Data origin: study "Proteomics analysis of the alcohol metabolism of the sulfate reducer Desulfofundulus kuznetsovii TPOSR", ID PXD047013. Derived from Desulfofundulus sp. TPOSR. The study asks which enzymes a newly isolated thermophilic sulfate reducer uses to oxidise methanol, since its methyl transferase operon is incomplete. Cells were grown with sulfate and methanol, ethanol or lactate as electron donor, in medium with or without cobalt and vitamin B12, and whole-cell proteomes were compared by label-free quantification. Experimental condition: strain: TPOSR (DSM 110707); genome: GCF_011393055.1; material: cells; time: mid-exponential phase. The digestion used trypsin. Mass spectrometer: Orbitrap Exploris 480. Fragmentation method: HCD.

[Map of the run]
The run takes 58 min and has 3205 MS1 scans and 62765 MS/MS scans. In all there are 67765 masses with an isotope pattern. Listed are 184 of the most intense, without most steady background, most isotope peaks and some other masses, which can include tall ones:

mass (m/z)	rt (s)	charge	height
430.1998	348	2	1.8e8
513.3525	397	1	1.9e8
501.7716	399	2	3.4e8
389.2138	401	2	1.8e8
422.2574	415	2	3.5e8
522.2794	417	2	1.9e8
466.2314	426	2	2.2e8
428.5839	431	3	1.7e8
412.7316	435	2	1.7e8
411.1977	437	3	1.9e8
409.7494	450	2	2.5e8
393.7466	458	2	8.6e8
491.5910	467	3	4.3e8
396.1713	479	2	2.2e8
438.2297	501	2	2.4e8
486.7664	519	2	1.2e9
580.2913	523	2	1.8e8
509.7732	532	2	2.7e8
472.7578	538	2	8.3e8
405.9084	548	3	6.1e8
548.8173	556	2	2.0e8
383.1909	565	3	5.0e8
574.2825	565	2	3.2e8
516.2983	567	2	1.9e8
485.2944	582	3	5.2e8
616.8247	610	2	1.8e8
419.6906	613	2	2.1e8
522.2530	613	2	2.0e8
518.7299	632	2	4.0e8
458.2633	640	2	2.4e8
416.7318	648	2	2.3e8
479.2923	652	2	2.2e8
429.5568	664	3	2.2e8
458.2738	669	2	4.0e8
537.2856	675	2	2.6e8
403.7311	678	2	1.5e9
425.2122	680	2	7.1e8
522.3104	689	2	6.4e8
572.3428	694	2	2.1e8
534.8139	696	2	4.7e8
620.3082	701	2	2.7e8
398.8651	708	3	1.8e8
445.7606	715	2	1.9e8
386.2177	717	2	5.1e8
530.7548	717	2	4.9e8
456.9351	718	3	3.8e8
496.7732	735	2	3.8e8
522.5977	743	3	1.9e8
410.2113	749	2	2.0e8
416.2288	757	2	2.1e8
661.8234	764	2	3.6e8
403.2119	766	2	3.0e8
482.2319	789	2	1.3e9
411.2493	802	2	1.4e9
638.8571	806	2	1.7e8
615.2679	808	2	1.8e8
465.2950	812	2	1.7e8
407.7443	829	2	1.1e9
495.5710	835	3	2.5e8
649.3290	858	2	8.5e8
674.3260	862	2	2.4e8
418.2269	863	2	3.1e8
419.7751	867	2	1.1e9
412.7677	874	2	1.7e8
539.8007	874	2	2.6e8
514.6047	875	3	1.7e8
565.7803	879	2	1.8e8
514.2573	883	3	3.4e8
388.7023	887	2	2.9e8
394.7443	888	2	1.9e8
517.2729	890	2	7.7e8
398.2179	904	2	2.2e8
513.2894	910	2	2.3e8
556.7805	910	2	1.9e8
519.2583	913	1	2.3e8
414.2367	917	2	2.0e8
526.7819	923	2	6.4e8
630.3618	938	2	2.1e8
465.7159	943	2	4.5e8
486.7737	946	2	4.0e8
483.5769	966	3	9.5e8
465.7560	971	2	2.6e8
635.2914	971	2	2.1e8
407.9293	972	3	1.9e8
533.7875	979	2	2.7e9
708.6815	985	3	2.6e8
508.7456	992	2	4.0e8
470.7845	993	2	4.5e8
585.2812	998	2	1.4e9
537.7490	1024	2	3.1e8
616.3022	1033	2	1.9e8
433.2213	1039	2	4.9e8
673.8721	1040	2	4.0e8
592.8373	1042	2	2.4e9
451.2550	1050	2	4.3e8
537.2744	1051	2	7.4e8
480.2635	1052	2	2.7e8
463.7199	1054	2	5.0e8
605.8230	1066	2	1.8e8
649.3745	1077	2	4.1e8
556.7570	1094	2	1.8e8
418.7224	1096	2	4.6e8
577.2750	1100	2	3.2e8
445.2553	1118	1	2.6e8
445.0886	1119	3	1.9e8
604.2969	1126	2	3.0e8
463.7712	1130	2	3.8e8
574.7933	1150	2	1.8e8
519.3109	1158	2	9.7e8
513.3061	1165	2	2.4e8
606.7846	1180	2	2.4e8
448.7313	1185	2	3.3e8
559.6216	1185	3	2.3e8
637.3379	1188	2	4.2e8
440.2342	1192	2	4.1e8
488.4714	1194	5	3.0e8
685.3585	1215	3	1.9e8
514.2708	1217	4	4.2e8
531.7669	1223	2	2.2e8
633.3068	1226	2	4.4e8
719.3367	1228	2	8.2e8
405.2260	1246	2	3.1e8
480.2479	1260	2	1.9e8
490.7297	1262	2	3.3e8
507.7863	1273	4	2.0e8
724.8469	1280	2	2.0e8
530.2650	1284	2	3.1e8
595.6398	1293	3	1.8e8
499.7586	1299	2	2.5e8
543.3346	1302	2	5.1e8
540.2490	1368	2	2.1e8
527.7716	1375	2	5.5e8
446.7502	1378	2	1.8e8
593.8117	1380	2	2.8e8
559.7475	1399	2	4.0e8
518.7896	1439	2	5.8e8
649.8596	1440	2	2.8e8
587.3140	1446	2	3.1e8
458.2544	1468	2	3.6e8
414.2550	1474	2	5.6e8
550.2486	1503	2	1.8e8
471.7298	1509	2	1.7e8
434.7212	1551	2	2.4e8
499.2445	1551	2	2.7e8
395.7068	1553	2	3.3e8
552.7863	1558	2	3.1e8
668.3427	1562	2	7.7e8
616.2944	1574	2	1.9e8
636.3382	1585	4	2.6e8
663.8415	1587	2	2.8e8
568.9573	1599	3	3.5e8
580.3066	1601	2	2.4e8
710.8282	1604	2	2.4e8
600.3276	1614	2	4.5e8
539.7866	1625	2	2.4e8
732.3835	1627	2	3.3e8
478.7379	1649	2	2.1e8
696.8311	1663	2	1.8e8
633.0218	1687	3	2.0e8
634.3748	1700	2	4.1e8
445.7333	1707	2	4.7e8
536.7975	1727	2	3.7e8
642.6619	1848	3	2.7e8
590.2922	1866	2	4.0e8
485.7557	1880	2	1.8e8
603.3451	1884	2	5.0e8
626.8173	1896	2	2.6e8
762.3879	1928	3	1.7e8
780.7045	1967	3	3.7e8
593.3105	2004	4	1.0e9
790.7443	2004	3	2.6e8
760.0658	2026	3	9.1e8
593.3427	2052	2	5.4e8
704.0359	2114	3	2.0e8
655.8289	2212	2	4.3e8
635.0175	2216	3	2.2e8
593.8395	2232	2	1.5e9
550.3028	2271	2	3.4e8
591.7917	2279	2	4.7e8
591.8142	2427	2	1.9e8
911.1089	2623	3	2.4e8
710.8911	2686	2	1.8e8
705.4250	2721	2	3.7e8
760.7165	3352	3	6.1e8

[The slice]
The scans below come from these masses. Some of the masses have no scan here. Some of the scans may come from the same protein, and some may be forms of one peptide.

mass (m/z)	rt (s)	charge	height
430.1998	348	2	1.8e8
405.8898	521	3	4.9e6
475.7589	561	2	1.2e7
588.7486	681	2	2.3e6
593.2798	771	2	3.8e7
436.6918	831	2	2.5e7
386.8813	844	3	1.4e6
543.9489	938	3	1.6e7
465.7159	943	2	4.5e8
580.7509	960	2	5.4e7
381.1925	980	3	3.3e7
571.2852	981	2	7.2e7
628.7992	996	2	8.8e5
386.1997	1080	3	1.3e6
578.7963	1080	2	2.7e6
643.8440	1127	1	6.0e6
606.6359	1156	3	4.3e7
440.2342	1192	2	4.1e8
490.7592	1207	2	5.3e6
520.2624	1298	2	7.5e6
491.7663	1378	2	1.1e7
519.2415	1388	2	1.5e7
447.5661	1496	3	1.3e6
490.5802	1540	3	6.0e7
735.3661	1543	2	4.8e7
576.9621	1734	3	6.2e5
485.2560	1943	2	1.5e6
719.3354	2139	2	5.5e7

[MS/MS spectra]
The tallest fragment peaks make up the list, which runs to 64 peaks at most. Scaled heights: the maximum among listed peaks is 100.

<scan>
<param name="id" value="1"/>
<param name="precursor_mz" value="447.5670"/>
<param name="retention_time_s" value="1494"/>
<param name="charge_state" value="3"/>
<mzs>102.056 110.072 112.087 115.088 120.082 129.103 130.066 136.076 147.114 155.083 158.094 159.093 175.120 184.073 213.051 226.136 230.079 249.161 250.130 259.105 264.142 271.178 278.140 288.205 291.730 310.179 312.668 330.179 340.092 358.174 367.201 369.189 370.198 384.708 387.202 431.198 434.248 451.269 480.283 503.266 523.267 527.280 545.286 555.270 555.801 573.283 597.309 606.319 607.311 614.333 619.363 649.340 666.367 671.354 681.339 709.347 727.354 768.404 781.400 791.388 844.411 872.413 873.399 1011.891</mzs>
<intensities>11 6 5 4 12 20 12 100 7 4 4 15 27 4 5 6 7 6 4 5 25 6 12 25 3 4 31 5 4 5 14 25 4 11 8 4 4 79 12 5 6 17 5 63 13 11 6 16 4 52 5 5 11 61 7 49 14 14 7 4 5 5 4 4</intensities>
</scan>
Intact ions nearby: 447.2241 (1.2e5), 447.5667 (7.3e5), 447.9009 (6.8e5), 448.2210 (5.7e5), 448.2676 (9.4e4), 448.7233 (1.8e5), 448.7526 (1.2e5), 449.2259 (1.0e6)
Top hit: ETRWPGYYIR (very high)
Source protein: Adenylylsulfate reductase subunit A (SAMN02745219_03058, A0A1M6L506, Desulfofundulus thermosubterraneus)
Labelled peaks: 136.076 [immonium Y], 451.269 [y3], 555.270 [b4-H2O], 671.354 [y5], 614.333 [y4], 709.347 [b6-H2O], 175.120 [y1], 369.189 [b3-H2O], 288.205 [y2], 606.319 [y9^2], 159.093 [immonium W], 727.354 [b6], 768.404 [y6], 555.801 [y8^2], 278.140 [b4-H2O^2], 573.283 [b4], 102.056 [a1], 384.708 [y6^2], 387.202 [b3], 597.309 [y4-NH3], 271.178 [y2-NH3], 226.136 [y3^2], 545.286 [a4], 112.087 [immonium R-NH3], 872.413 [b7-H2O], 158.094 [y1-NH3], 434.248 [y3-NH3], 155.083 [int(PG)], 873.399 [b7-NH3]

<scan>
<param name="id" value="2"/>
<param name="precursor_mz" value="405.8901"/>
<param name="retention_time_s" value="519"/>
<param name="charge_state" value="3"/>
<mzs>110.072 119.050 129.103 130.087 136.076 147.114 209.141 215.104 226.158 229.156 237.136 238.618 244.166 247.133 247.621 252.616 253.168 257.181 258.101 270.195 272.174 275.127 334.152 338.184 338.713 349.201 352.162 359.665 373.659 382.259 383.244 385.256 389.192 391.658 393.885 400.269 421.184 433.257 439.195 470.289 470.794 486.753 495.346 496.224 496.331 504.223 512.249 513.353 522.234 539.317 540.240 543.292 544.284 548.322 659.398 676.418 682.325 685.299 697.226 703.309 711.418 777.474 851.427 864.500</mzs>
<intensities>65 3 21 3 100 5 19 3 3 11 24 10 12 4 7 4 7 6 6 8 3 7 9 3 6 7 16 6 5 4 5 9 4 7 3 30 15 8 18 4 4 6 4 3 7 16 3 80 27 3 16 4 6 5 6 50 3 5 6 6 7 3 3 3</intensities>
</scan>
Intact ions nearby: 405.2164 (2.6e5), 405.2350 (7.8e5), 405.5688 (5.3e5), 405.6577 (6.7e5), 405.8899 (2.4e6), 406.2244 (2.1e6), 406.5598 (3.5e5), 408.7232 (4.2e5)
Top hit: DVNPNYIRPK (very high)
Source protein: Adenylylsulfate reductase subunit A (SAMN02745219_03058, A0A1M6L506, Desulfofundulus thermosubterraneus)
Labelled peaks: 136.076 [immonium Y], 513.353 [y4], 676.418 [y5], 400.269 [y3], 522.234 [b5-H2O], 129.103 [y1-H2O], 540.240 [b5], 244.166 [y2], 270.195 [int(IR)], 433.257 [int(YIR)], 496.331 [y4-NH3], 703.309 [b6], 257.181 [y4^2], 338.713 [y5^2], 486.753 [b8^2], 659.398 [y5-NH3], 147.114 [y1], 383.244 [y3-NH3], 685.299 [b6-H2O], 495.346 [y4-H2O], 382.259 [y3-H2O], 215.104 [b2], 512.249 [a5], 226.158 [y2-H2O], 130.087 [y1-NH3]

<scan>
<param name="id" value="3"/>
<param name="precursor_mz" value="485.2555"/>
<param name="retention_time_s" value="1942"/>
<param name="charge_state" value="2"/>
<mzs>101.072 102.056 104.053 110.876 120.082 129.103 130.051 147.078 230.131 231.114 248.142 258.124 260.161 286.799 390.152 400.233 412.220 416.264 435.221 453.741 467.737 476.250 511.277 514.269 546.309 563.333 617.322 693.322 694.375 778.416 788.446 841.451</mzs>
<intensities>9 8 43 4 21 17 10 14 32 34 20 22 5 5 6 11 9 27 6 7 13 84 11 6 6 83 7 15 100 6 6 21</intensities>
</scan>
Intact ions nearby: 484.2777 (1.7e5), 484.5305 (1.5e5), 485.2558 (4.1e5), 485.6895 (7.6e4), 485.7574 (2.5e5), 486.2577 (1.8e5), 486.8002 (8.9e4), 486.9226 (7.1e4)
Top hit: QFMFRLQ (very high)
Source protein: Adenylylsulfate reductase subunit A (SAMN02745219_03058, A0A1M6L506, Desulfofundulus thermosubterraneus)
Labelled peaks: 694.375 [y5], 476.250 [prec-H2O^2], 563.333 [y4], 104.053 [immonium M], 416.264 [y3], 258.124 [b2-H2O], 120.082 [immonium F], 841.451 [y6], 248.142 [a2], 693.322 [b5-NH3], 147.078 [y1], 130.051 [y1-NH3], 101.072 [a1], 412.220 [b6^2], 435.221 [int(MFR)], 546.309 [y4-NH3], 390.152 [b3-NH3], 260.161 [y2]

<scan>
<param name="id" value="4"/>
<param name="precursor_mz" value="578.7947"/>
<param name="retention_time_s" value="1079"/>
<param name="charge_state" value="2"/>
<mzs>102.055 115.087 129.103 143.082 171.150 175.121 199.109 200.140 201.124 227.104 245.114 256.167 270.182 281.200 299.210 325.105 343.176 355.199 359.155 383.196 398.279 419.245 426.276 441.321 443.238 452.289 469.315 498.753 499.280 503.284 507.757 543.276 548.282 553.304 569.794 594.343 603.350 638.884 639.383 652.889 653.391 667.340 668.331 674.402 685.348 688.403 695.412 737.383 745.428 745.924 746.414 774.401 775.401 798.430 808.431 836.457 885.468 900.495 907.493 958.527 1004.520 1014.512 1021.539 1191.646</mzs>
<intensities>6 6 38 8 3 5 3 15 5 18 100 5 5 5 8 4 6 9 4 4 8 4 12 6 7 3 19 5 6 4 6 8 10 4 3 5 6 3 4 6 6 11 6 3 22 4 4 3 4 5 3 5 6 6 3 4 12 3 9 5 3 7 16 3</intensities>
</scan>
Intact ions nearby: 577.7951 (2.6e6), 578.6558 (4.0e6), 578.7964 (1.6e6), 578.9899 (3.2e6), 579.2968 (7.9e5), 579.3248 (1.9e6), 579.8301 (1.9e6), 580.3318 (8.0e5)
Top hit: AAESLHELMR (very high)
Source protein: Adenylylsulfate reductase subunit A (SAMN02745219_03058, A0A1M6L506, Desulfofundulus thermosubterraneus)
Labelled peaks: 685.348 [y5], 885.468 [y7], 667.340 [y5-H2O], 548.282 [y4], 543.276 [y9^2], 143.082 [b2], 1014.512 [y8], 443.238 [y7^2], 115.087 [a2], 668.331 [y5-NH3], 343.176 [y5^2], 507.757 [y8^2], 102.055 [immonium E], 798.430 [y6], 175.121 [y1], 498.753 [y8-H2O^2], 419.245 [y3], 359.155 [b4], 569.794 [prec-H2O^2]

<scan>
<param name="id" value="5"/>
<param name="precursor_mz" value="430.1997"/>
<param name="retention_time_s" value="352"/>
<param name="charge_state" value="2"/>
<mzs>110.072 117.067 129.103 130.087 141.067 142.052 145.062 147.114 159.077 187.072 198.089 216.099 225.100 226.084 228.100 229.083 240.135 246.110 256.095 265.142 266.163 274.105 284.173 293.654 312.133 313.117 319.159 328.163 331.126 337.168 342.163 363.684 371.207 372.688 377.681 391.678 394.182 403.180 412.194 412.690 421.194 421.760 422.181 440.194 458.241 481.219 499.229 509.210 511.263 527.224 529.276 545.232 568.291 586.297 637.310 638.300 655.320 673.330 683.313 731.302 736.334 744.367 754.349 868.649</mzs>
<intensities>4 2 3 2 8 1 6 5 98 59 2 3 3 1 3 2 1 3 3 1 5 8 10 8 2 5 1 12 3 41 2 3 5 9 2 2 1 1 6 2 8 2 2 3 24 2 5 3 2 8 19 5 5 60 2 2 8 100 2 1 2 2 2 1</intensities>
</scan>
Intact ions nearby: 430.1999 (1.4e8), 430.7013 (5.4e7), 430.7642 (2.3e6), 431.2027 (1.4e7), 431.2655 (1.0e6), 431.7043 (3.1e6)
Top hit: DASGASSHK (very high)
Source protein: Adenylylsulfate reductase subunit A (SAMN02745219_03058, A0A1M6L506, Desulfofundulus thermosubterraneus)
Labelled peaks: 673.330 [y7], 159.077 [a2], 586.297 [y6], 187.072 [b2], 337.168 [y7^2], 458.241 [y4], 529.276 [y5], 328.163 [y7-H2O^2], 284.173 [y2], 372.688 [y8^2], 655.320 [y7-H2O], 421.194 [prec-H2O^2], 274.105 [b3], 293.654 [y6^2], 145.062 [int(SG)], 371.207 [y3], 568.291 [y6-H2O], 147.114 [y1], 266.163 [y2-H2O], 313.117 [b4-H2O], 110.072 [immonium H], 256.095 [b3-H2O], 225.100 [int(SH)], 129.103 [y1-H2O], 246.110 [a3], 331.126 [b4], 216.099 [int(ASG)], 363.684 [y8-H2O^2], 312.133 [int(SSH)], 744.367 [y8], 117.067 [int(SG-CO)], 198.089 [int(ASG-H2O)], 511.263 [y5-H2O], 130.087 [y1-NH3], 265.142 [y5^2]

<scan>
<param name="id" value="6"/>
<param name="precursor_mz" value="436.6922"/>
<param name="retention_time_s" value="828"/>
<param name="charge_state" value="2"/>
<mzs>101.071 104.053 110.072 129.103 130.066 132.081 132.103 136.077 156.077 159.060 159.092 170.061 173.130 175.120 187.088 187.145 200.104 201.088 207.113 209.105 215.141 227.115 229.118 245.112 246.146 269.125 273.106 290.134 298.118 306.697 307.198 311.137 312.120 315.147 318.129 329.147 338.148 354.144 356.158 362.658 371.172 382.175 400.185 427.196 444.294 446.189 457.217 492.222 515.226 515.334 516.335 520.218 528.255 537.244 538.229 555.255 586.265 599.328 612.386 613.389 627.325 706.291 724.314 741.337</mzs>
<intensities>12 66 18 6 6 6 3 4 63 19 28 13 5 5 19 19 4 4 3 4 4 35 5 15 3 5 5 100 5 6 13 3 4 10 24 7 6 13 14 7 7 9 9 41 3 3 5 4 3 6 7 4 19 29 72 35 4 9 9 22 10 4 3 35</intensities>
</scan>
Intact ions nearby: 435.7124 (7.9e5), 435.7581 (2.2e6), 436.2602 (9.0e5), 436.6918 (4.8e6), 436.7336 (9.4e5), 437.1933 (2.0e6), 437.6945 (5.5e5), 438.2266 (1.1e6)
Top hit: MWQAEAH (very high)
Source protein: Adenylylsulfate reductase subunit A (SAMN02745219_03058, A0A1M6L506, Desulfofundulus thermosubterraneus)
Labelled peaks: 290.134 [a2], 538.229 [y5-NH3], 104.053 [immonium M], 156.077 [y1], 427.196 [y4], 227.115 [y2], 555.255 [y5], 741.337 [y6], 537.244 [y5-H2O], 159.092 [immonium W], 318.129 [b2], 110.072 [immonium H], 356.158 [y3], 101.071 [immonium Q], 315.147 [int(WQ)], 400.185 [int(QAEA)], 362.658 [y6-NH3^2], 371.172 [y6^2], 329.147 [int(QAE)], 338.148 [y3-H2O], 269.125 [y5-H2O^2], 200.104 [int(QA)], 209.105 [y2-H2O], 201.088 [int(AE)], 724.314 [y6-NH3], 311.137 [int(QAE-H2O)], 515.226 [int(WQAE)], 446.189 [b3]

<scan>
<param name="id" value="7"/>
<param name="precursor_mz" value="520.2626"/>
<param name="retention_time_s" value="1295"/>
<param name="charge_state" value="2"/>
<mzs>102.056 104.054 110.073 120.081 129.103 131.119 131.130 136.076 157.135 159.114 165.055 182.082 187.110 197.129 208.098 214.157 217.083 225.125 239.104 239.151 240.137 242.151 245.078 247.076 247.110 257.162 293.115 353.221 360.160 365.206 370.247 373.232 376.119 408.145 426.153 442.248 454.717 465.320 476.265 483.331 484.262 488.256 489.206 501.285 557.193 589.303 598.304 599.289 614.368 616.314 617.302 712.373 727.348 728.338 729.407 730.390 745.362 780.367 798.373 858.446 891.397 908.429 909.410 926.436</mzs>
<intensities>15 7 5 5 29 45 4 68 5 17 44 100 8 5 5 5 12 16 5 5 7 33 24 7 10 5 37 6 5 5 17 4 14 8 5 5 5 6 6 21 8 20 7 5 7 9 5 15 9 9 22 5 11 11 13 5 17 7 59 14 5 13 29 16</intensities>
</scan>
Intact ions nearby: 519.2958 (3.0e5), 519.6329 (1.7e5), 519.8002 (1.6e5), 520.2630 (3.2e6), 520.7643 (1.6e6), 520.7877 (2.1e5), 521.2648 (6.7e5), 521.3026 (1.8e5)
Top hit: LQKIMDEY (very high)
Source protein: Adenylylsulfate reductase subunit A (SAMN02745219_03058, A0A1M6L506, Desulfofundulus thermosubterraneus)
Labelled peaks: 182.082 [y1], 136.076 [immonium Y], 798.373 [y6], 293.115 [y2-H2O], 242.151 [b2], 909.410 [y7-NH3], 245.078 [int(DE)], 483.331 [b4], 488.256 [int(KIMD)], 370.247 [b3], 926.436 [y7], 225.125 [b2-NH3], 102.056 [immonium E], 376.119 [int(MDE)], 858.446 [b7], 908.429 [y7-H2O], 729.407 [b6], 217.083 [int(DE-CO)], 614.368 [b5], 408.145 [y3-H2O], 557.193 [y4], 780.367 [y6-H2O], 489.206 [int(IMDE)], 247.076 [int(MD)], 104.054 [immonium M], 465.320 [b4-H2O], 353.221 [b3-NH3], 214.157 [a2], 360.160 [int(IMD)], 454.717 [y7-H2O^2], 712.373 [b6-NH3], 257.162 [int(QK)], 426.153 [y3], 365.206 [b6^2], 501.285 [int(QKIM)], 373.232 [int(KIM)]

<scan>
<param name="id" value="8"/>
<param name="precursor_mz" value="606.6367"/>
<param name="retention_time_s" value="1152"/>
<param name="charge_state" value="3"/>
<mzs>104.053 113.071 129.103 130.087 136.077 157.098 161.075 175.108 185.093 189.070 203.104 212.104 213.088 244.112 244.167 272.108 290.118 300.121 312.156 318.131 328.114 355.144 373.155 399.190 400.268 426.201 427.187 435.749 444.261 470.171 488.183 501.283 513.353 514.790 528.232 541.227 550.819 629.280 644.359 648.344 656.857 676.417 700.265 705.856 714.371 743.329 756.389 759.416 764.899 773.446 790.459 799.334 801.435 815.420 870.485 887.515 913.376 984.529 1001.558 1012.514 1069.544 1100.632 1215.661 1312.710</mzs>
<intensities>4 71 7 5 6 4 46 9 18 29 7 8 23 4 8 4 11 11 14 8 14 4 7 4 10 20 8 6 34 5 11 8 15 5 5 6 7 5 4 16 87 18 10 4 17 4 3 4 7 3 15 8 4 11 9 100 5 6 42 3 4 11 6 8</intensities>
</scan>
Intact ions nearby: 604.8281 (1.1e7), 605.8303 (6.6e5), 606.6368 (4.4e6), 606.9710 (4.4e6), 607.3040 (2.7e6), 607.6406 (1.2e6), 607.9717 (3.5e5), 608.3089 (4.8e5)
Compared with scan 2, the neutral mass is about 602.24 Da heavier. The peaks in common include that scan's y2, y3, y4 and y5.
Top hit: GMTTDPDVNPNYIRPK (very high)
Source protein: Adenylylsulfate reductase subunit A (SAMN02745219_03058, A0A1M6L506, Desulfofundulus thermosubterraneus)
Labelled peaks: 887.515 [y7], 656.857 [y11^2], 161.075 [a2], 1001.558 [y8], 444.261 [y7^2], 189.070 [b2], 213.088 [int(DP)], 426.201 [int(PDVN)], 676.417 [y5], 185.093 [int(DP-CO)], 714.371 [y12^2], 648.344 [y11-NH3^2], 513.353 [y4], 790.459 [y6], 328.114 [int(DPD)], 312.156 [int(PDV)], 300.121 [int(TTD-H2O)], 290.118 [b3], 815.420 [y14^2], 1100.632 [y9], 488.183 [b5-H2O], 400.268 [y3], 700.265 [b7-H2O], 175.108 [int(TT-CO)], 870.485 [y7-NH3], 799.334 [b8-H2O], 244.167 [y2], 212.104 [int(NP)], 1312.710 [y11], 318.131 [int(TTD)], 501.283 [y8^2], 427.187 [int(DPDV)], 203.104 [int(TT)], 129.103 [y1-H2O], 550.819 [y9^2], 373.155 [b4-H2O], 764.899 [y13^2], 1215.661 [y10], 136.077 [immonium Y], 435.749 [y7-NH3^2], 984.529 [y8-NH3], 913.376 [b9-H2O], 130.087 [y1-NH3], 104.053 [immonium M], 272.108 [b3-H2O], 644.359 [int(PNYIR)], 705.856 [y12-NH3^2], 756.389 [y13-NH3^2]

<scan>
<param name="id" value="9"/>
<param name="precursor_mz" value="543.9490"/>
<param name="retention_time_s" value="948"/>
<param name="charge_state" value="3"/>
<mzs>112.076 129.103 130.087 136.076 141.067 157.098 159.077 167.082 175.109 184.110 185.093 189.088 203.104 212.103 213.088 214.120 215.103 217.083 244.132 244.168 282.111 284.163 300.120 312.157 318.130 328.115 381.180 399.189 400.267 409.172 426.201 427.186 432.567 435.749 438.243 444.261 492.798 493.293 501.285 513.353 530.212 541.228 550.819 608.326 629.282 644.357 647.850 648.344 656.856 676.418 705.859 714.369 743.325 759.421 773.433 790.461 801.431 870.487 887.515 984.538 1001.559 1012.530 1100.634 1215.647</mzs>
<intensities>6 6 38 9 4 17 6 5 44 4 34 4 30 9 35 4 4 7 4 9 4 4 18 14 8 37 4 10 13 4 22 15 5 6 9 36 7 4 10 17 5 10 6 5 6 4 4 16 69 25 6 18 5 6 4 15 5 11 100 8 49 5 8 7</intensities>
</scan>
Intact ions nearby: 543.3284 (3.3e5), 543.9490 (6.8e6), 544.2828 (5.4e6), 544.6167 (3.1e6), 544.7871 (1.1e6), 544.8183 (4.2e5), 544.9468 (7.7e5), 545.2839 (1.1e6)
Compared with scan 8, the neutral mass is about 188.06 Da lighter. The peaks in common include scan 8's y7^2, y8, y8^2, y9, y9^2, y10, y11^2 and y12^2.
Top hit: TTDPDVNPNYIRPK (very high)
Source protein: Adenylylsulfate reductase subunit A (SAMN02745219_03058, A0A1M6L506, Desulfofundulus thermosubterraneus)
Labelled peaks: 887.515 [y7], 656.856 [y11^2], 1001.559 [y8], 175.109 [a2], 130.087 [y1-NH3], 328.115 [int(DPD)], 444.261 [y7^2], 213.088 [int(DP)], 185.093 [b2-H2O], 203.104 [b2], 676.418 [y5], 426.201 [int(PDVN)], 300.120 [b3-H2O], 714.369 [y12^2], 513.353 [y4], 648.344 [y11-NH3^2], 790.461 [y6], 427.186 [int(DPDV)], 312.157 [int(PDV)], 400.267 [y3], 870.487 [y7-NH3], 501.285 [y8^2], 212.103 [int(NP)], 438.243 [y11^3], 244.168 [y2], 136.076 [immonium Y], 318.130 [b3], 1100.634 [y9], 984.538 [y8-NH3], 217.083 [int(TD)], 1215.647 [y10], 550.819 [y9^2], 435.749 [y7-NH3^2], 705.859 [y12-NH3^2], 629.282 [b6], 129.103 [y1-H2O], 530.212 [b5], 608.326 [y10^2], 743.325 [b7], 773.433 [y6-NH3], 184.110 [int(NP-CO)], 215.103 [int(DV)], 644.357 [int(PNYIR)], 189.088 [int(TD-CO)], 647.850 [y11-H2O^2], 214.120 [int(VN)]

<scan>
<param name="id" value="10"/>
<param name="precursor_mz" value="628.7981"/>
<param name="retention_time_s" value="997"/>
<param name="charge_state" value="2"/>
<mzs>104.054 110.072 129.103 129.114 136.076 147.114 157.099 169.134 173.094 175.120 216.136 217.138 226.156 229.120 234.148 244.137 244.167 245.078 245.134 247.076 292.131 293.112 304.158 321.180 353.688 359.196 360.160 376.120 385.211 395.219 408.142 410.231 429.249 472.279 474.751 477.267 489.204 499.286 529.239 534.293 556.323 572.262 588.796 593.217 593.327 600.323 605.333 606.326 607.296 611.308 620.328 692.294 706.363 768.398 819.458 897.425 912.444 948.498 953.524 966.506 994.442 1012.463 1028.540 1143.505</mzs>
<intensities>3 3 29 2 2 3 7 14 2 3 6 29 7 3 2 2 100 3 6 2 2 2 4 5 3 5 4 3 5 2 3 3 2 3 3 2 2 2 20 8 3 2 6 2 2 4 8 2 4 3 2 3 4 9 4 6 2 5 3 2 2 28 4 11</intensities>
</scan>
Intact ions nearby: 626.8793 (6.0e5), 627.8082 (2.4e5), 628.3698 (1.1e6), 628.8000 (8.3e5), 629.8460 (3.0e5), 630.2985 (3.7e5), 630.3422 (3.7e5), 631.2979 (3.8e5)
Top hit: IMDEYAGGVSKS (very high)
Source protein: Adenylylsulfate reductase subunit A (SAMN02745219_03058, A0A1M6L506, Desulfofundulus thermosubterraneus)
Labelled peaks: 217.138 [a2], 1012.463 [y10], 1143.505 [y11], 768.398 [y8], 605.333 [y7], 534.293 [y6], 245.134 [b2], 897.425 [y9], 216.136 [y2-H2O], 321.180 [y3], 304.158 [y3-NH3], 360.160 [b3], 376.120 [int(MDE)], 104.054 [immonium M], 408.142 [int(DEY)], 234.148 [y2], 292.131 [int(YAG)], 994.442 [y10-H2O], 477.267 [y5], 136.076 [immonium Y], 489.204 [b4], 572.262 [y11^2]

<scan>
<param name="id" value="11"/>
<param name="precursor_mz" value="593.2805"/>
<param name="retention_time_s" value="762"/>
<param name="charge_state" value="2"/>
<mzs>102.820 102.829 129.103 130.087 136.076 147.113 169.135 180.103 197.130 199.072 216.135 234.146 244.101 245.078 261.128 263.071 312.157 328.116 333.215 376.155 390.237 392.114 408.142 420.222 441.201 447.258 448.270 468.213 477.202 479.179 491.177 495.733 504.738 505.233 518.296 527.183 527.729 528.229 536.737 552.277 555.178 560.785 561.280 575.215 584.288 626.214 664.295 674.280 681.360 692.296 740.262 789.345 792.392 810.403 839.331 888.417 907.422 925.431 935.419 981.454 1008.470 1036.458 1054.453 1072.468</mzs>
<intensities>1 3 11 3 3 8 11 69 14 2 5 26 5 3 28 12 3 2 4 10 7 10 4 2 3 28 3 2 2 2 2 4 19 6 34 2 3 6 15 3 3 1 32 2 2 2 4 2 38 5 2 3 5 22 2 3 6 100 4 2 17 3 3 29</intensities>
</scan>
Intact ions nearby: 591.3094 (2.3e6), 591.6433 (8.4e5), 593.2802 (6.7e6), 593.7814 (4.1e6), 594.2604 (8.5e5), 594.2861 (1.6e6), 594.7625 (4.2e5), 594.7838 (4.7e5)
Top hit: IM[Oxidation]DEYAGGVSK (very high)
Source protein: Adenylylsulfate reductase subunit A (SAMN02745219_03058, A0A1M6L506, Desulfofundulus thermosubterraneus)
Labelled peaks: 925.431 [y9], 681.360 [y7], 518.296 [y6], 561.280 [prec-CH4SO^2], 1072.468 [y10], 447.258 [y5], 261.128 [b2], 234.146 [y2], 810.403 [y8], 504.738 [y10-CH4SO^2], 1008.470 [y10-CH4SO], 536.737 [y10^2], 197.130 [b2-CH4SO], 263.071 [int(M[Oxidation]D)], 129.103 [y1-H2O], 392.114 [int(M[Oxidation]DE)], 376.155 [b3], 147.113 [y1], 390.237 [y4], 528.229 [y10-NH3^2], 907.422 [y9-H2O], 792.392 [y8-H2O], 216.135 [y2-H2O], 333.215 [y3], 408.142 [int(DEY)], 555.178 [int(M[Oxidation]DEY)], 789.345 [b8-CH4SO], 130.087 [y1-NH3], 1054.453 [y10-H2O], 245.078 [int(DE)], 312.157 [b3-CH4SO], 136.076 [immonium Y], 527.729 [y10-H2O^2], 888.417 [b9-CH4SO], 441.201 [b4-CH4SO], 479.179 [int(DEYA)]

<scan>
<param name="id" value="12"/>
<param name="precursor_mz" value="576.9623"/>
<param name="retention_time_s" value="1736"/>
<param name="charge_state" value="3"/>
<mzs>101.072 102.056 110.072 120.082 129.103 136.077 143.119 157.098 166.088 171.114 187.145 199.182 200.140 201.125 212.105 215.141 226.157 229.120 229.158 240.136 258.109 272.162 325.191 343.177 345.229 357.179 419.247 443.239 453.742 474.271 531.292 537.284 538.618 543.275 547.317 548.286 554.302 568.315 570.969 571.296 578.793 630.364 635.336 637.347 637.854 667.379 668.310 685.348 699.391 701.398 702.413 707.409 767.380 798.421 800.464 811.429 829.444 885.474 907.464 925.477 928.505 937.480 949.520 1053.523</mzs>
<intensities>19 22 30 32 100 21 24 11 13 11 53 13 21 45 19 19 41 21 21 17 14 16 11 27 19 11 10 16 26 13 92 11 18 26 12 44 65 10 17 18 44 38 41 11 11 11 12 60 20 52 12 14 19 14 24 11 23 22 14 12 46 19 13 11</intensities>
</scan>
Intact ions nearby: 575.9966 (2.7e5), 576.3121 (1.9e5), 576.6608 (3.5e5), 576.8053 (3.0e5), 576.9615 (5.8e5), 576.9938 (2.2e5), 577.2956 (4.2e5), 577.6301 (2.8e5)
Against scan 4, this peptide measures about 572.29 Da heavier. Shared peaks include scan 4's y3, y4, y5, y5^2, y6, y7, y7^2 and y9^2.
Top hit: DSEKLAAESLHELMR (very high)
Source protein: Adenylylsulfate reductase subunit A (SAMN02745219_03058, A0A1M6L506, Desulfofundulus thermosubterraneus)
Labelled peaks: 685.348 [y5], 578.793 [y10^2], 548.286 [y4], 635.336 [y11^2], 110.072 [immonium H], 343.177 [y5^2], 543.275 [y9^2], 885.474 [y7], 102.056 [immonium E], 699.391 [y12^2], 538.618 [y14^3], 443.239 [y7^2], 798.421 [y6], 668.310 [y5-NH3], 419.247 [y3]

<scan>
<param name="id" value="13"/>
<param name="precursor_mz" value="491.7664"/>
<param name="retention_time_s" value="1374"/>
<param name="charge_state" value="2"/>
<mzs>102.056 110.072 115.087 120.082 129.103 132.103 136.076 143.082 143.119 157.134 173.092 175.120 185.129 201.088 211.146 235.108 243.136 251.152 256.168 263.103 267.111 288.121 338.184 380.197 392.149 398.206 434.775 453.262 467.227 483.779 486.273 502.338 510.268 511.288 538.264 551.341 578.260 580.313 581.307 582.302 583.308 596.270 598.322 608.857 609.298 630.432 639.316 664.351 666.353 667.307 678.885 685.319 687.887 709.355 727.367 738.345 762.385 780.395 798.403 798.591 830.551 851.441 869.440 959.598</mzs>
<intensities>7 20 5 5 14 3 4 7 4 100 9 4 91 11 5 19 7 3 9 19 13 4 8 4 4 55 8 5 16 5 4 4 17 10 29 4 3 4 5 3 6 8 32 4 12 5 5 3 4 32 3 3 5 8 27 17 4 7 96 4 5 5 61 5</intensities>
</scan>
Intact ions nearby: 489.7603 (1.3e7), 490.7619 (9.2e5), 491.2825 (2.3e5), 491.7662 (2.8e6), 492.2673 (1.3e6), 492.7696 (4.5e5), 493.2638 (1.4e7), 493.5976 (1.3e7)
Top hit: LAAESLHEL (very high)
Source protein: Adenylylsulfate reductase subunit A (SAMN02745219_03058, A0A1M6L506, Desulfofundulus thermosubterraneus)
Labelled peaks: 157.134 [a2], 798.403 [y7], 185.129 [b2], 869.440 [y8], 398.206 [y3], 598.322 [y5], 727.367 [y6], 110.072 [immonium H], 467.227 [int(ESLH)], 267.111 [int(HE)], 201.088 [int(AE)], 511.288 [y4], 173.092 [int(AE-CO)], 256.168 [b3], 709.355 [y6-H2O], 338.184 [int(SLH)], 780.395 [y7-H2O], 243.136 [y2-H2O], 102.056 [immonium E], 143.082 [int(AA)], 115.087 [int(AA-CO)], 380.197 [y3-H2O], 288.121 [int(AES)], 580.313 [y5-H2O], 251.152 [int(LH)], 132.103 [y1]

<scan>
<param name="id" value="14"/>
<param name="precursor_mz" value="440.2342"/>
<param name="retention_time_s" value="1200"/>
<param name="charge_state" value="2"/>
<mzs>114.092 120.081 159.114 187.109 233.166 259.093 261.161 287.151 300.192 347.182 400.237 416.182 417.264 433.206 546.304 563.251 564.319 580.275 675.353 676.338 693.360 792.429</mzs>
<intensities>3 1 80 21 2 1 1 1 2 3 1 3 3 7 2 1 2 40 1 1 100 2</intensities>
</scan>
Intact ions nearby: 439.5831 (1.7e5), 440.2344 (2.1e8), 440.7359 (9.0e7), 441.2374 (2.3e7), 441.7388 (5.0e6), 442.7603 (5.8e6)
Top hit: SVLFREE (very high)
Source protein: Adenylylsulfate reductase subunit A (SAMN02745219_03058, A0A1M6L506, Desulfofundulus thermosubterraneus)
Labelled peaks: 693.360 [y5], 159.114 [a2], 580.275 [y4], 187.109 [b2], 433.206 [y3], 347.182 [y5^2], 417.264 [int(LFR)], 416.182 [y3-NH3], 546.304 [int(LFRE)], 233.166 [int(LF-CO)], 300.192 [b3], 792.429 [y6], 120.081 [immonium F], 259.093 [y2-H2O], 261.161 [int(LF)], 675.353 [y5-H2O], 563.251 [y4-NH3], 676.338 [y5-NH3]

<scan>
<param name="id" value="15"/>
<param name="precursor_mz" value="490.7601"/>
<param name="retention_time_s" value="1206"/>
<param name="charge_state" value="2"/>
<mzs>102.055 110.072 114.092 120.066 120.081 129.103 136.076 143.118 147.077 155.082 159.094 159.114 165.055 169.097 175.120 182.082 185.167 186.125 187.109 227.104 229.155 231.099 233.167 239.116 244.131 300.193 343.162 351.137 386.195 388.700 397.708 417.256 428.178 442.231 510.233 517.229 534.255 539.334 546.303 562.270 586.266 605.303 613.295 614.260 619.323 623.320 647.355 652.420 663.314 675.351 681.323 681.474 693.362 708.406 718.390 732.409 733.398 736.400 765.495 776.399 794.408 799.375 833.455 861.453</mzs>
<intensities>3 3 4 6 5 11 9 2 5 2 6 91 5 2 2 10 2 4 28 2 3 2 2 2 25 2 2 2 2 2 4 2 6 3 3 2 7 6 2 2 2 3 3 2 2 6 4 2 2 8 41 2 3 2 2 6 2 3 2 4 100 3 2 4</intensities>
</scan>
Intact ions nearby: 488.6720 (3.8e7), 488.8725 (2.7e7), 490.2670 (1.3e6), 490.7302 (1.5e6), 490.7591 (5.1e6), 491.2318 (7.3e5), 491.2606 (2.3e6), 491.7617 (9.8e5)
Compared with scan 14, this peptide measures about 101.05 Da heavier. Recurring here: that scan's b2 and b3. Shifted by that mass, divided by the ion's charge: scan 14's y3 to 534.255 (y4 here), y4 to 681.323 (y5 here), y5 to 794.408 (y6 here), y5^2 to 397.708 (y6^2 here).
Top hit: SVLFREET (very high)
Source protein: Adenylylsulfate reductase subunit A (SAMN02745219_03058, A0A1M6L506, Desulfofundulus thermosubterraneus)
Labelled peaks: 794.408 [y6], 159.114 [a2], 681.323 [y5], 187.109 [b2], 534.255 [y4], 120.066 [y1], 732.409 [b6], 120.081 [immonium F], 397.708 [y6^2], 776.399 [y6-H2O], 861.453 [b7], 102.055 [y1-H2O], 517.229 [y4-NH3], 663.314 [y5-H2O], 300.193 [b3], 833.455 [a7], 169.097 [b2-H2O], 231.099 [y2-H2O], 546.303 [int(LFRE)], 388.700 [y6-H2O^2]

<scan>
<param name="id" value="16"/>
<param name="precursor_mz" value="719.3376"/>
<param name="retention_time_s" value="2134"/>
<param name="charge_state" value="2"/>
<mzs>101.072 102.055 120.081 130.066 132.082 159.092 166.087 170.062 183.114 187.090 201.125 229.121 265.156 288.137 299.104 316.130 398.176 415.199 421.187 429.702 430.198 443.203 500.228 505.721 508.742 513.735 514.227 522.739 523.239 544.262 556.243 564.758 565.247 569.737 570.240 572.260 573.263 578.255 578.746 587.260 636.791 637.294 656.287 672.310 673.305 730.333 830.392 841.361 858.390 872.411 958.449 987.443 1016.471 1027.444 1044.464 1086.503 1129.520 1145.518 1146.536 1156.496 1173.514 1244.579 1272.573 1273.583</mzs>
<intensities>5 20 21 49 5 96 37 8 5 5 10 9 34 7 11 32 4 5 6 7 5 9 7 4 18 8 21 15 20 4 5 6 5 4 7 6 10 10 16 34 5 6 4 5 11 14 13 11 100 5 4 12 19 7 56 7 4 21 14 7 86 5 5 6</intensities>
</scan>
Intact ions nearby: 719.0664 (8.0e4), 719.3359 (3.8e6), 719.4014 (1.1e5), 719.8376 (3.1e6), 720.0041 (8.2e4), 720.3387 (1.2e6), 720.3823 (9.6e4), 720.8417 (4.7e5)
Top hit: WDRNTGQWEVF (very high)
Source protein: Adenylylsulfate reductase subunit A (SAMN02745219_03058, A0A1M6L506, Desulfofundulus thermosubterraneus)
Labelled peaks: 858.390 [b7], 159.092 [immonium W], 1173.514 [b9], 1044.464 [b8], 166.087 [y1], 265.156 [y2], 587.260 [b9^2], 316.130 [int(WE)], 514.227 [b8-NH3^2], 1145.518 [a9], 120.081 [immonium F], 102.055 [immonium E], 523.239 [b8^2 M+1], 1016.471 [a8], 578.746 [b9-NH3^2], 522.739 [b8^2], 730.333 [b6], 830.392 [a7], 841.361 [b7-NH3], 673.305 [b5], 201.125 [int(EV-CO)], 578.255 [b9-H2O^2], 229.121 [int(EV)], 513.735 [b8-H2O^2], 429.702 [b7^2], 1027.444 [b8-NH3], 1156.496 [b9-NH3], 288.137 [int(WE-CO)], 1273.583 [b10 M+1], 572.260 [b4], 421.187 [b7-NH3^2], 637.294 [b10^2 M+1], 101.072 [immonium Q], 1272.573 [b10], 636.791 [b10^2], 415.199 [int(WEV)], 1244.579 [a10], 656.287 [b5-NH3], 544.262 [a4]

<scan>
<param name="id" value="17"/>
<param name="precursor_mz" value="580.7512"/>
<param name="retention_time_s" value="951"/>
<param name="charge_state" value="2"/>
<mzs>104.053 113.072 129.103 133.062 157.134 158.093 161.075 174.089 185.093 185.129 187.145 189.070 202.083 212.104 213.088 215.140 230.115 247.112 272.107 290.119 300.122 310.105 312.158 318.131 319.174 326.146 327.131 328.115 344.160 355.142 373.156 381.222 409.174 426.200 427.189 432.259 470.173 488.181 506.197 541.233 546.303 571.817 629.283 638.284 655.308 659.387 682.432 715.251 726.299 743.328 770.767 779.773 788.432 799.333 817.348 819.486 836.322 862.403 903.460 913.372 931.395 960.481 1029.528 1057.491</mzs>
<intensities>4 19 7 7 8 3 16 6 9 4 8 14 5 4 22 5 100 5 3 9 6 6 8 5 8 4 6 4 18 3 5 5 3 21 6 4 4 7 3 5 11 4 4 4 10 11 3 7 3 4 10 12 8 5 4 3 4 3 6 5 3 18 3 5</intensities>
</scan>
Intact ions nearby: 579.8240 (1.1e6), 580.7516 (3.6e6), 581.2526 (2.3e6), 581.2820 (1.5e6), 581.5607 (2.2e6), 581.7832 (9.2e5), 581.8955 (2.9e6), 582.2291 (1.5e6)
Against scan 8, this peptide measures about 657.40 Da lighter. The peaks in common include that scan's b2 and b3. Shifted by that mass: that scan's y6 to 133.062 (y1 here), y7 to 230.115 (y2 here), y8 to 344.160 (y3 here), y11 to 655.308 (y6 here).
Top hit: GMTTDPDVNPN (very high)
Source protein: Adenylylsulfate reductase subunit A (SAMN02745219_03058, A0A1M6L506, Desulfofundulus thermosubterraneus)
Labelled peaks: 230.115 [y2], 213.088 [y2-NH3], 426.200 [y4-NH3], 344.160 [y3], 161.075 [a2], 189.070 [b2], 655.308 [y6], 290.119 [b3], 312.158 [int(PDV)], 488.181 [b5-H2O], 133.062 [y1], 300.122 [int(TTD-H2O)], 327.131 [y3-NH3], 427.189 [int(DPDV)], 541.233 [y5-NH3], 318.131 [int(TTD)], 913.372 [b9-H2O], 799.333 [b8-H2O], 373.156 [b4-H2O], 817.348 [b8], 638.284 [y6-NH3], 328.115 [int(DPD)], 212.104 [y2-H2O], 326.146 [y3-H2O], 104.053 [immonium M], 272.107 [b3-H2O], 506.197 [b5], 931.395 [b9]

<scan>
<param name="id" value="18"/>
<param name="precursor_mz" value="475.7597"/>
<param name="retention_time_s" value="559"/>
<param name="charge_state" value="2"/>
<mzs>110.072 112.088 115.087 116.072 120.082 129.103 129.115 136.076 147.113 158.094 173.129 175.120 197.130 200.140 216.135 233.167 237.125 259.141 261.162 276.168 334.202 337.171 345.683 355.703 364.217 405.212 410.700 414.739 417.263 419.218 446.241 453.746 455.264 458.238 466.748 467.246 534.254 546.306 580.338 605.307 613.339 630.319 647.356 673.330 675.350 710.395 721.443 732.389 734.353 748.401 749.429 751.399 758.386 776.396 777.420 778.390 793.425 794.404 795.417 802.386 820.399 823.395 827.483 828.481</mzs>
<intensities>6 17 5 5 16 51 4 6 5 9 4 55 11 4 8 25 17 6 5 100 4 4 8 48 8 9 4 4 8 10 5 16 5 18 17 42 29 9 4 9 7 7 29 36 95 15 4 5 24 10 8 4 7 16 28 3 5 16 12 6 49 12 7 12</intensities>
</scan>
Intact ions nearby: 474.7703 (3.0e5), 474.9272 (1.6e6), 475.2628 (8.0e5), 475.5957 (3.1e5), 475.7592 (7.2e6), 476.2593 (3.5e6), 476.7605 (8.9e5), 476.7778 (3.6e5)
Top hit: LFREETR (very high)
Source protein: Adenylylsulfate reductase subunit A (SAMN02745219_03058, A0A1M6L506, Desulfofundulus thermosubterraneus)
Labelled peaks: 276.168 [y2], 675.350 [b5], 175.120 [y1], 820.399 [y6-NH3], 467.246 [prec-NH3^2], 673.330 [y5-NH3], 534.254 [y4], 647.356 [a5], 233.167 [a2], 112.088 [immonium R-NH3], 776.396 [b6], 120.082 [immonium F], 419.218 [y6^2], 748.401 [a6], 546.306 [b4], 158.094 [y1-NH3], 405.212 [y3], 417.263 [b3], 345.683 [y5^2], 758.386 [b6-H2O], 259.141 [y2-NH3], 261.162 [b2], 129.115 [immonium R], 337.171 [y5-NH3^2], 410.700 [y6-NH3^2]

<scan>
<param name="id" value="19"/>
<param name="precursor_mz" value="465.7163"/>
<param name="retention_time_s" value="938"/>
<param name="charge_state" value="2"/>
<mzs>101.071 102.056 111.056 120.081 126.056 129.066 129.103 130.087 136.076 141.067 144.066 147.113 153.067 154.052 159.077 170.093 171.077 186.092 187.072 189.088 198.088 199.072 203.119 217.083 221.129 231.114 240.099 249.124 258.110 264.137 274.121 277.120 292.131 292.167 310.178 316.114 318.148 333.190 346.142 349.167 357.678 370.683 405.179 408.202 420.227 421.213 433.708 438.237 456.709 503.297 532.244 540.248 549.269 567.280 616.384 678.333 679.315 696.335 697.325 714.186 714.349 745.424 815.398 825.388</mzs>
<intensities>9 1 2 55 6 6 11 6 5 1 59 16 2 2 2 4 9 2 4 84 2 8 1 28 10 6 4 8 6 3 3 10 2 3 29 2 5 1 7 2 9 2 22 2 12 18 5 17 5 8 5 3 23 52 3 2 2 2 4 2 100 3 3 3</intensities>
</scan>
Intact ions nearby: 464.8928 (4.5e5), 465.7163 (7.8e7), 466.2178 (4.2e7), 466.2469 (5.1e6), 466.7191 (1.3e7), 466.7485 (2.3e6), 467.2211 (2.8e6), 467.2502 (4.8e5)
Top hit: DTFEQYK (very high)
Source protein: Adenylylsulfate reductase subunit A (SAMN02745219_03058, A0A1M6L506, Desulfofundulus thermosubterraneus)
Labelled peaks: 714.349 [y5], 189.088 [a2], 120.081 [immonium F], 567.280 [y4], 310.178 [y2], 217.083 [b2], 549.269 [y4-H2O], 405.179 [int(FEQ)], 421.213 [y3-NH3], 438.237 [y3], 147.113 [y1], 420.227 [y3-H2O], 129.103 [y1-H2O], 221.129 [int(TF-CO)], 277.120 [int(FE)], 101.071 [immonium Q], 357.678 [y5^2], 199.072 [b2-H2O], 249.124 [int(TF)], 346.142 [b3-H2O], 258.110 [int(EQ)], 231.114 [int(TF-H2O)], 130.087 [y1-NH3], 136.076 [immonium Y], 456.709 [prec-H2O^2], 240.099 [int(EQ-H2O)], 697.325 [y5-NH3], 815.398 [y6], 292.167 [y2-H2O], 264.137 [int(QY-CO)], 408.202 [y6^2], 292.131 [int(QY)], 349.167 [y5-NH3^2], 696.335 [y5-H2O], 102.056 [immonium E]

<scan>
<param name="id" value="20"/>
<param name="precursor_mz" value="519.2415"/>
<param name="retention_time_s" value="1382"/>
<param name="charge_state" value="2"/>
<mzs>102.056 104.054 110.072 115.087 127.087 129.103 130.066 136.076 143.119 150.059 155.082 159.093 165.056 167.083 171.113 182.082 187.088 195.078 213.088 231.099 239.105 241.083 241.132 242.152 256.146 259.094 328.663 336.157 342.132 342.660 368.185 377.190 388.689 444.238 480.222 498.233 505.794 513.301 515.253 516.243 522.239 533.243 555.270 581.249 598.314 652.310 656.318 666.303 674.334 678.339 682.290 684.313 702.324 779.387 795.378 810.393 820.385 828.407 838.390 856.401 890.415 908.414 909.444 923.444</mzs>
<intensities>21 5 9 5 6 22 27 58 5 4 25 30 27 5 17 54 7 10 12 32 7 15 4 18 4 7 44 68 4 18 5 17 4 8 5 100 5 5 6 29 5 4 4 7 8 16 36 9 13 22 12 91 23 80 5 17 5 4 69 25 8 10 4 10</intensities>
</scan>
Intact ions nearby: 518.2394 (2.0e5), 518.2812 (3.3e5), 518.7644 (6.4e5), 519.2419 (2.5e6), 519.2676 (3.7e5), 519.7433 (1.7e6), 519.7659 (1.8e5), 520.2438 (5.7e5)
Top hit: EETRWPGY (very high)
Source protein: Adenylylsulfate reductase subunit A (SAMN02745219_03058, A0A1M6L506, Desulfofundulus thermosubterraneus)
Labelled peaks: 498.233 [b4-H2O], 684.313 [b5-H2O], 779.387 [y6], 838.390 [b7-H2O], 336.157 [y3], 136.076 [immonium Y], 182.082 [y1], 231.099 [a2], 159.093 [immonium W], 516.243 [b4], 155.082 [int(PG)], 856.401 [b7], 702.324 [b5], 678.339 [y5], 102.056 [a1], 342.660 [b5-H2O^2], 241.083 [b2-H2O], 890.415 [y7-H2O], 444.238 [int(TRW)], 259.094 [b2], 239.105 [y2], 127.087 [int(PG-CO)], 522.239 [y4], 828.407 [a7], 342.132 [b3-H2O]

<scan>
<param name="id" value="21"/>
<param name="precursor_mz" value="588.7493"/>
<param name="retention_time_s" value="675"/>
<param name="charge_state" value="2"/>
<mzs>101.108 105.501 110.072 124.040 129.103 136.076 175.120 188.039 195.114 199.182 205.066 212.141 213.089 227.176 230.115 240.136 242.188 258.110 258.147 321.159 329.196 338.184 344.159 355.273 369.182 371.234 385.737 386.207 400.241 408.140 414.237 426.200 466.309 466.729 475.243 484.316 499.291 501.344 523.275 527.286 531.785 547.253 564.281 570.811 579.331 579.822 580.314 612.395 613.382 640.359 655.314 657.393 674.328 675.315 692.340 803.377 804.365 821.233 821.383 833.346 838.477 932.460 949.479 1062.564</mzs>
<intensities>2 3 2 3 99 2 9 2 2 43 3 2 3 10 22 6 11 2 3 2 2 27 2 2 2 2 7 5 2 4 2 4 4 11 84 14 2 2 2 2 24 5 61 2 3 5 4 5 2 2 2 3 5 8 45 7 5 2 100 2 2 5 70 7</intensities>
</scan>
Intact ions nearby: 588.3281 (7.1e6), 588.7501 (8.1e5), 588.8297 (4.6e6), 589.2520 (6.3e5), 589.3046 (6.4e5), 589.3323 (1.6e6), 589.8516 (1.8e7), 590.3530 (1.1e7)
Top hit: GM[Oxidation]TTDPDVNPN (very low)
Source protein: Adenylylsulfate reductase subunit A (SAMN02745219_03058, A0A1M6L506, Desulfofundulus thermosubterraneus), if the peptide is right
Labelled peaks: 230.115 [y2], 426.200 [y4-NH3], 213.089 [y2-NH3], 205.066 [b2], 344.159 [y3], 655.314 [y6], 833.346 [b8]

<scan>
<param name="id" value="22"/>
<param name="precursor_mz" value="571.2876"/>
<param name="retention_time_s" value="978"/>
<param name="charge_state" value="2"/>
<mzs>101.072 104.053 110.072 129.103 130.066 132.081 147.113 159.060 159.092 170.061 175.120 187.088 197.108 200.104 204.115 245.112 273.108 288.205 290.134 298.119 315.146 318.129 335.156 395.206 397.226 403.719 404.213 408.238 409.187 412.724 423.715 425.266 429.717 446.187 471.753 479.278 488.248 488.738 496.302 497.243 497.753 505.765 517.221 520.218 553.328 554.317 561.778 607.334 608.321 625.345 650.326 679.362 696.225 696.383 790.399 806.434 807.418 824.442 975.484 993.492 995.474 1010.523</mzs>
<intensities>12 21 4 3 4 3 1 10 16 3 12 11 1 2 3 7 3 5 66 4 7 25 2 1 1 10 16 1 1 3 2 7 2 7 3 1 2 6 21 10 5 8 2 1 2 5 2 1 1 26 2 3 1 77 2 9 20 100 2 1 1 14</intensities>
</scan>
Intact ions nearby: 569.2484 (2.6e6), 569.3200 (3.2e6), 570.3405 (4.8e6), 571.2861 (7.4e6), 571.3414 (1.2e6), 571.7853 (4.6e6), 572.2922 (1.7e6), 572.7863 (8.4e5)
Compared with scan 6, the neutral mass is about 269.19 Da heavier. Shared peaks include scan 6's b2 and b3. Moved by the same mass: that scan's y1 to 425.266 (y3 here), y2 to 496.302 (y4 here), y3 to 625.345 (y5 here), y4 to 696.383 (y6 here), y5 to 824.442 (y7 here).
Top hit: MWQAEAHIR (very high)
Source protein: Adenylylsulfate reductase subunit A (SAMN02745219_03058, A0A1M6L506, Desulfofundulus thermosubterraneus)
Labelled peaks: 824.442 [y7], 696.383 [y6], 290.134 [a2], 625.345 [y5], 318.129 [b2], 496.302 [y4], 104.053 [immonium M], 807.418 [y7-NH3], 404.213 [y7-NH3^2], 159.092 [immonium W], 1010.523 [y8], 175.120 [y1], 101.072 [immonium Q], 403.719 [y7-H2O^2], 806.434 [y7-H2O], 505.765 [y8^2], 446.187 [b3], 315.146 [int(WQ)], 425.266 [y3], 288.205 [y2], 110.072 [immonium H], 412.724 [y7^2], 679.362 [y6-NH3], 517.221 [b4], 200.104 [int(QA)], 993.492 [y8-NH3], 607.334 [y5-H2O], 608.321 [y5-NH3], 408.238 [y3-NH3], 409.187 [int(AEAH)], 479.278 [y4-NH3]

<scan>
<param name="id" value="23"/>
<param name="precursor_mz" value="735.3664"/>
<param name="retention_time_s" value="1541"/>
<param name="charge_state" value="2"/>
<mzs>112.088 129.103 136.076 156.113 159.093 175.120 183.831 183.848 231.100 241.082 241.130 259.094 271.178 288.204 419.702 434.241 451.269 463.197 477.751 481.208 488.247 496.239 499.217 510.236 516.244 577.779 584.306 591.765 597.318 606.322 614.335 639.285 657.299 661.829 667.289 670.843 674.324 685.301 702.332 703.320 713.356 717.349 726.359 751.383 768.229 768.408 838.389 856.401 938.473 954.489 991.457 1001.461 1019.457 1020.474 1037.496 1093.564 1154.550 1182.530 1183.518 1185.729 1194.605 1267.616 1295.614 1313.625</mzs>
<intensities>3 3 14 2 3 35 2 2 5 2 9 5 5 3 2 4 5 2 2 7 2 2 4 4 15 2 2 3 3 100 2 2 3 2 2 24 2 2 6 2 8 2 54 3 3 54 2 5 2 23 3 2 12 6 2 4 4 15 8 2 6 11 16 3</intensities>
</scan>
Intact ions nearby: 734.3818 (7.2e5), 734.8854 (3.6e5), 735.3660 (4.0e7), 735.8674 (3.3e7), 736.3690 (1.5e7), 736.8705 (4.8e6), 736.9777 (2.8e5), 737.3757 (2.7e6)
Relative to scan 1, this peptide measures about 129.04 Da heavier. The peaks in common include that scan's y1, y2, y3, y4, y6 and y9^2. Moved by the same mass: that scan's b3 to 516.244 (b4 here), b4 to 702.332 (b5 here), b6 to 856.401 (b7 here).
Top hit: EETRWPGYYIR (very high)
Source protein: Adenylylsulfate reductase subunit A (SAMN02745219_03058, A0A1M6L506, Desulfofundulus thermosubterraneus)
Labelled peaks: 606.322 [y9^2], 726.359 [prec-H2O^2], 768.408 [y6], 175.120 [y1], 670.843 [y10^2], 954.489 [y7], 1295.614 [b10], 516.244 [b4], 1182.530 [b9], 136.076 [immonium Y], 1019.457 [b8], 1267.616 [a10], 481.208 [int(PGYY)], 702.332 [b5], 1194.605 [y9-NH3], 271.178 [y2-NH3], 856.401 [b7], 231.100 [a2], 451.269 [y3], 259.094 [b2], 434.241 [y3-NH3], 1093.564 [y8-NH3], 499.217 [b4-NH3], 510.236 [b8^2], 288.204 [y2], 159.093 [immonium W], 751.383 [y6-NH3], 112.088 [immonium R-NH3], 597.318 [y9-H2O^2], 591.765 [b9^2], 685.301 [b5-NH3], 241.082 [b2-H2O], 488.247 [a4], 838.389 [b7-H2O], 614.335 [y4], 477.751 [y7^2], 419.702 [b7-H2O^2], 1001.461 [b8-H2O]

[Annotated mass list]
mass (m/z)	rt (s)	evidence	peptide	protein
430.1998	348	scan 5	DASGASSHK	Adenylylsulfate reductase subunit A (A0A1M6L506)
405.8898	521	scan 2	DVNPNYIRPK	Adenylylsulfate reductase subunit A (A0A1M6L506)
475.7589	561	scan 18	LFREETR	Adenylylsulfate reductase subunit A (A0A1M6L506)
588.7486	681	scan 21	GM[Oxidation]TTDPDVNPN (only a guess)	Adenylylsulfate reductase subunit A (A0A1M6L506), if the peptide is right
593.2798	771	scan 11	IM[Oxidation]DEYAGGVSK	Adenylylsulfate reductase subunit A (A0A1M6L506)
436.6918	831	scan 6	MWQAEAH	Adenylylsulfate reductase subunit A (A0A1M6L506)
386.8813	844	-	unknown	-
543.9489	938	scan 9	TTDPDVNPNYIRPK	Adenylylsulfate reductase subunit A (A0A1M6L506)
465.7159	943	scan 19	DTFEQYK	Adenylylsulfate reductase subunit A (A0A1M6L506)
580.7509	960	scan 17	GMTTDPDVNPN	Adenylylsulfate reductase subunit A (A0A1M6L506)
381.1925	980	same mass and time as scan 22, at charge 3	MWQAEAHIR	Adenylylsulfate reductase subunit A (A0A1M6L506)
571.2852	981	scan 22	MWQAEAHIR	Adenylylsulfate reductase subunit A (A0A1M6L506)
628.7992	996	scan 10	IMDEYAGGVSKS	Adenylylsulfate reductase subunit A (A0A1M6L506)
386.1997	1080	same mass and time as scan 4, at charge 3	AAESLHELMR	Adenylylsulfate reductase subunit A (A0A1M6L506)
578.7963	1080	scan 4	AAESLHELMR	Adenylylsulfate reductase subunit A (A0A1M6L506)
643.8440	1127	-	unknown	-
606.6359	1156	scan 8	GMTTDPDVNPNYIRPK	Adenylylsulfate reductase subunit A (A0A1M6L506)
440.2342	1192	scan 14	SVLFREE	Adenylylsulfate reductase subunit A (A0A1M6L506)
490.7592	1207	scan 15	SVLFREET	Adenylylsulfate reductase subunit A (A0A1M6L506)
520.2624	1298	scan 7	LQKIMDEY	Adenylylsulfate reductase subunit A (A0A1M6L506)
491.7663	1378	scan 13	LAAESLHEL	Adenylylsulfate reductase subunit A (A0A1M6L506)
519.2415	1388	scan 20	EETRWPGY	Adenylylsulfate reductase subunit A (A0A1M6L506)
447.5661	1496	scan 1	ETRWPGYYIR	Adenylylsulfate reductase subunit A (A0A1M6L506)
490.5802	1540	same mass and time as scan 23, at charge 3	EETRWPGYYIR	Adenylylsulfate reductase subunit A (A0A1M6L506)
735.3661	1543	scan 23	EETRWPGYYIR	Adenylylsulfate reductase subunit A (A0A1M6L506)
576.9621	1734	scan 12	DSEKLAAESLHELMR	Adenylylsulfate reductase subunit A (A0A1M6L506)
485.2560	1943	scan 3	QFMFRLQ	Adenylylsulfate reductase subunit A (A0A1M6L506)
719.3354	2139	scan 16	WDRNTGQWEVF	Adenylylsulfate reductase subunit A (A0A1M6L506)

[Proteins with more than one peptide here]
- Scans 1, 2, 3, 4, 5, 6, 7, 8, 9, 10, 11, 12, 13, 14, 15, 16, 17, 18, 19, 20, 22 and 23: 22 peptides of Adenylylsulfate reductase subunit A (SAMN02745219_03058, A0A1M6L506, Desulfofundulus thermosubterraneus). These scans cover residues 426-434, 480-522, 543-557, 565-589 and 608-618 of its 627 residues. Scan 21 may belong here too.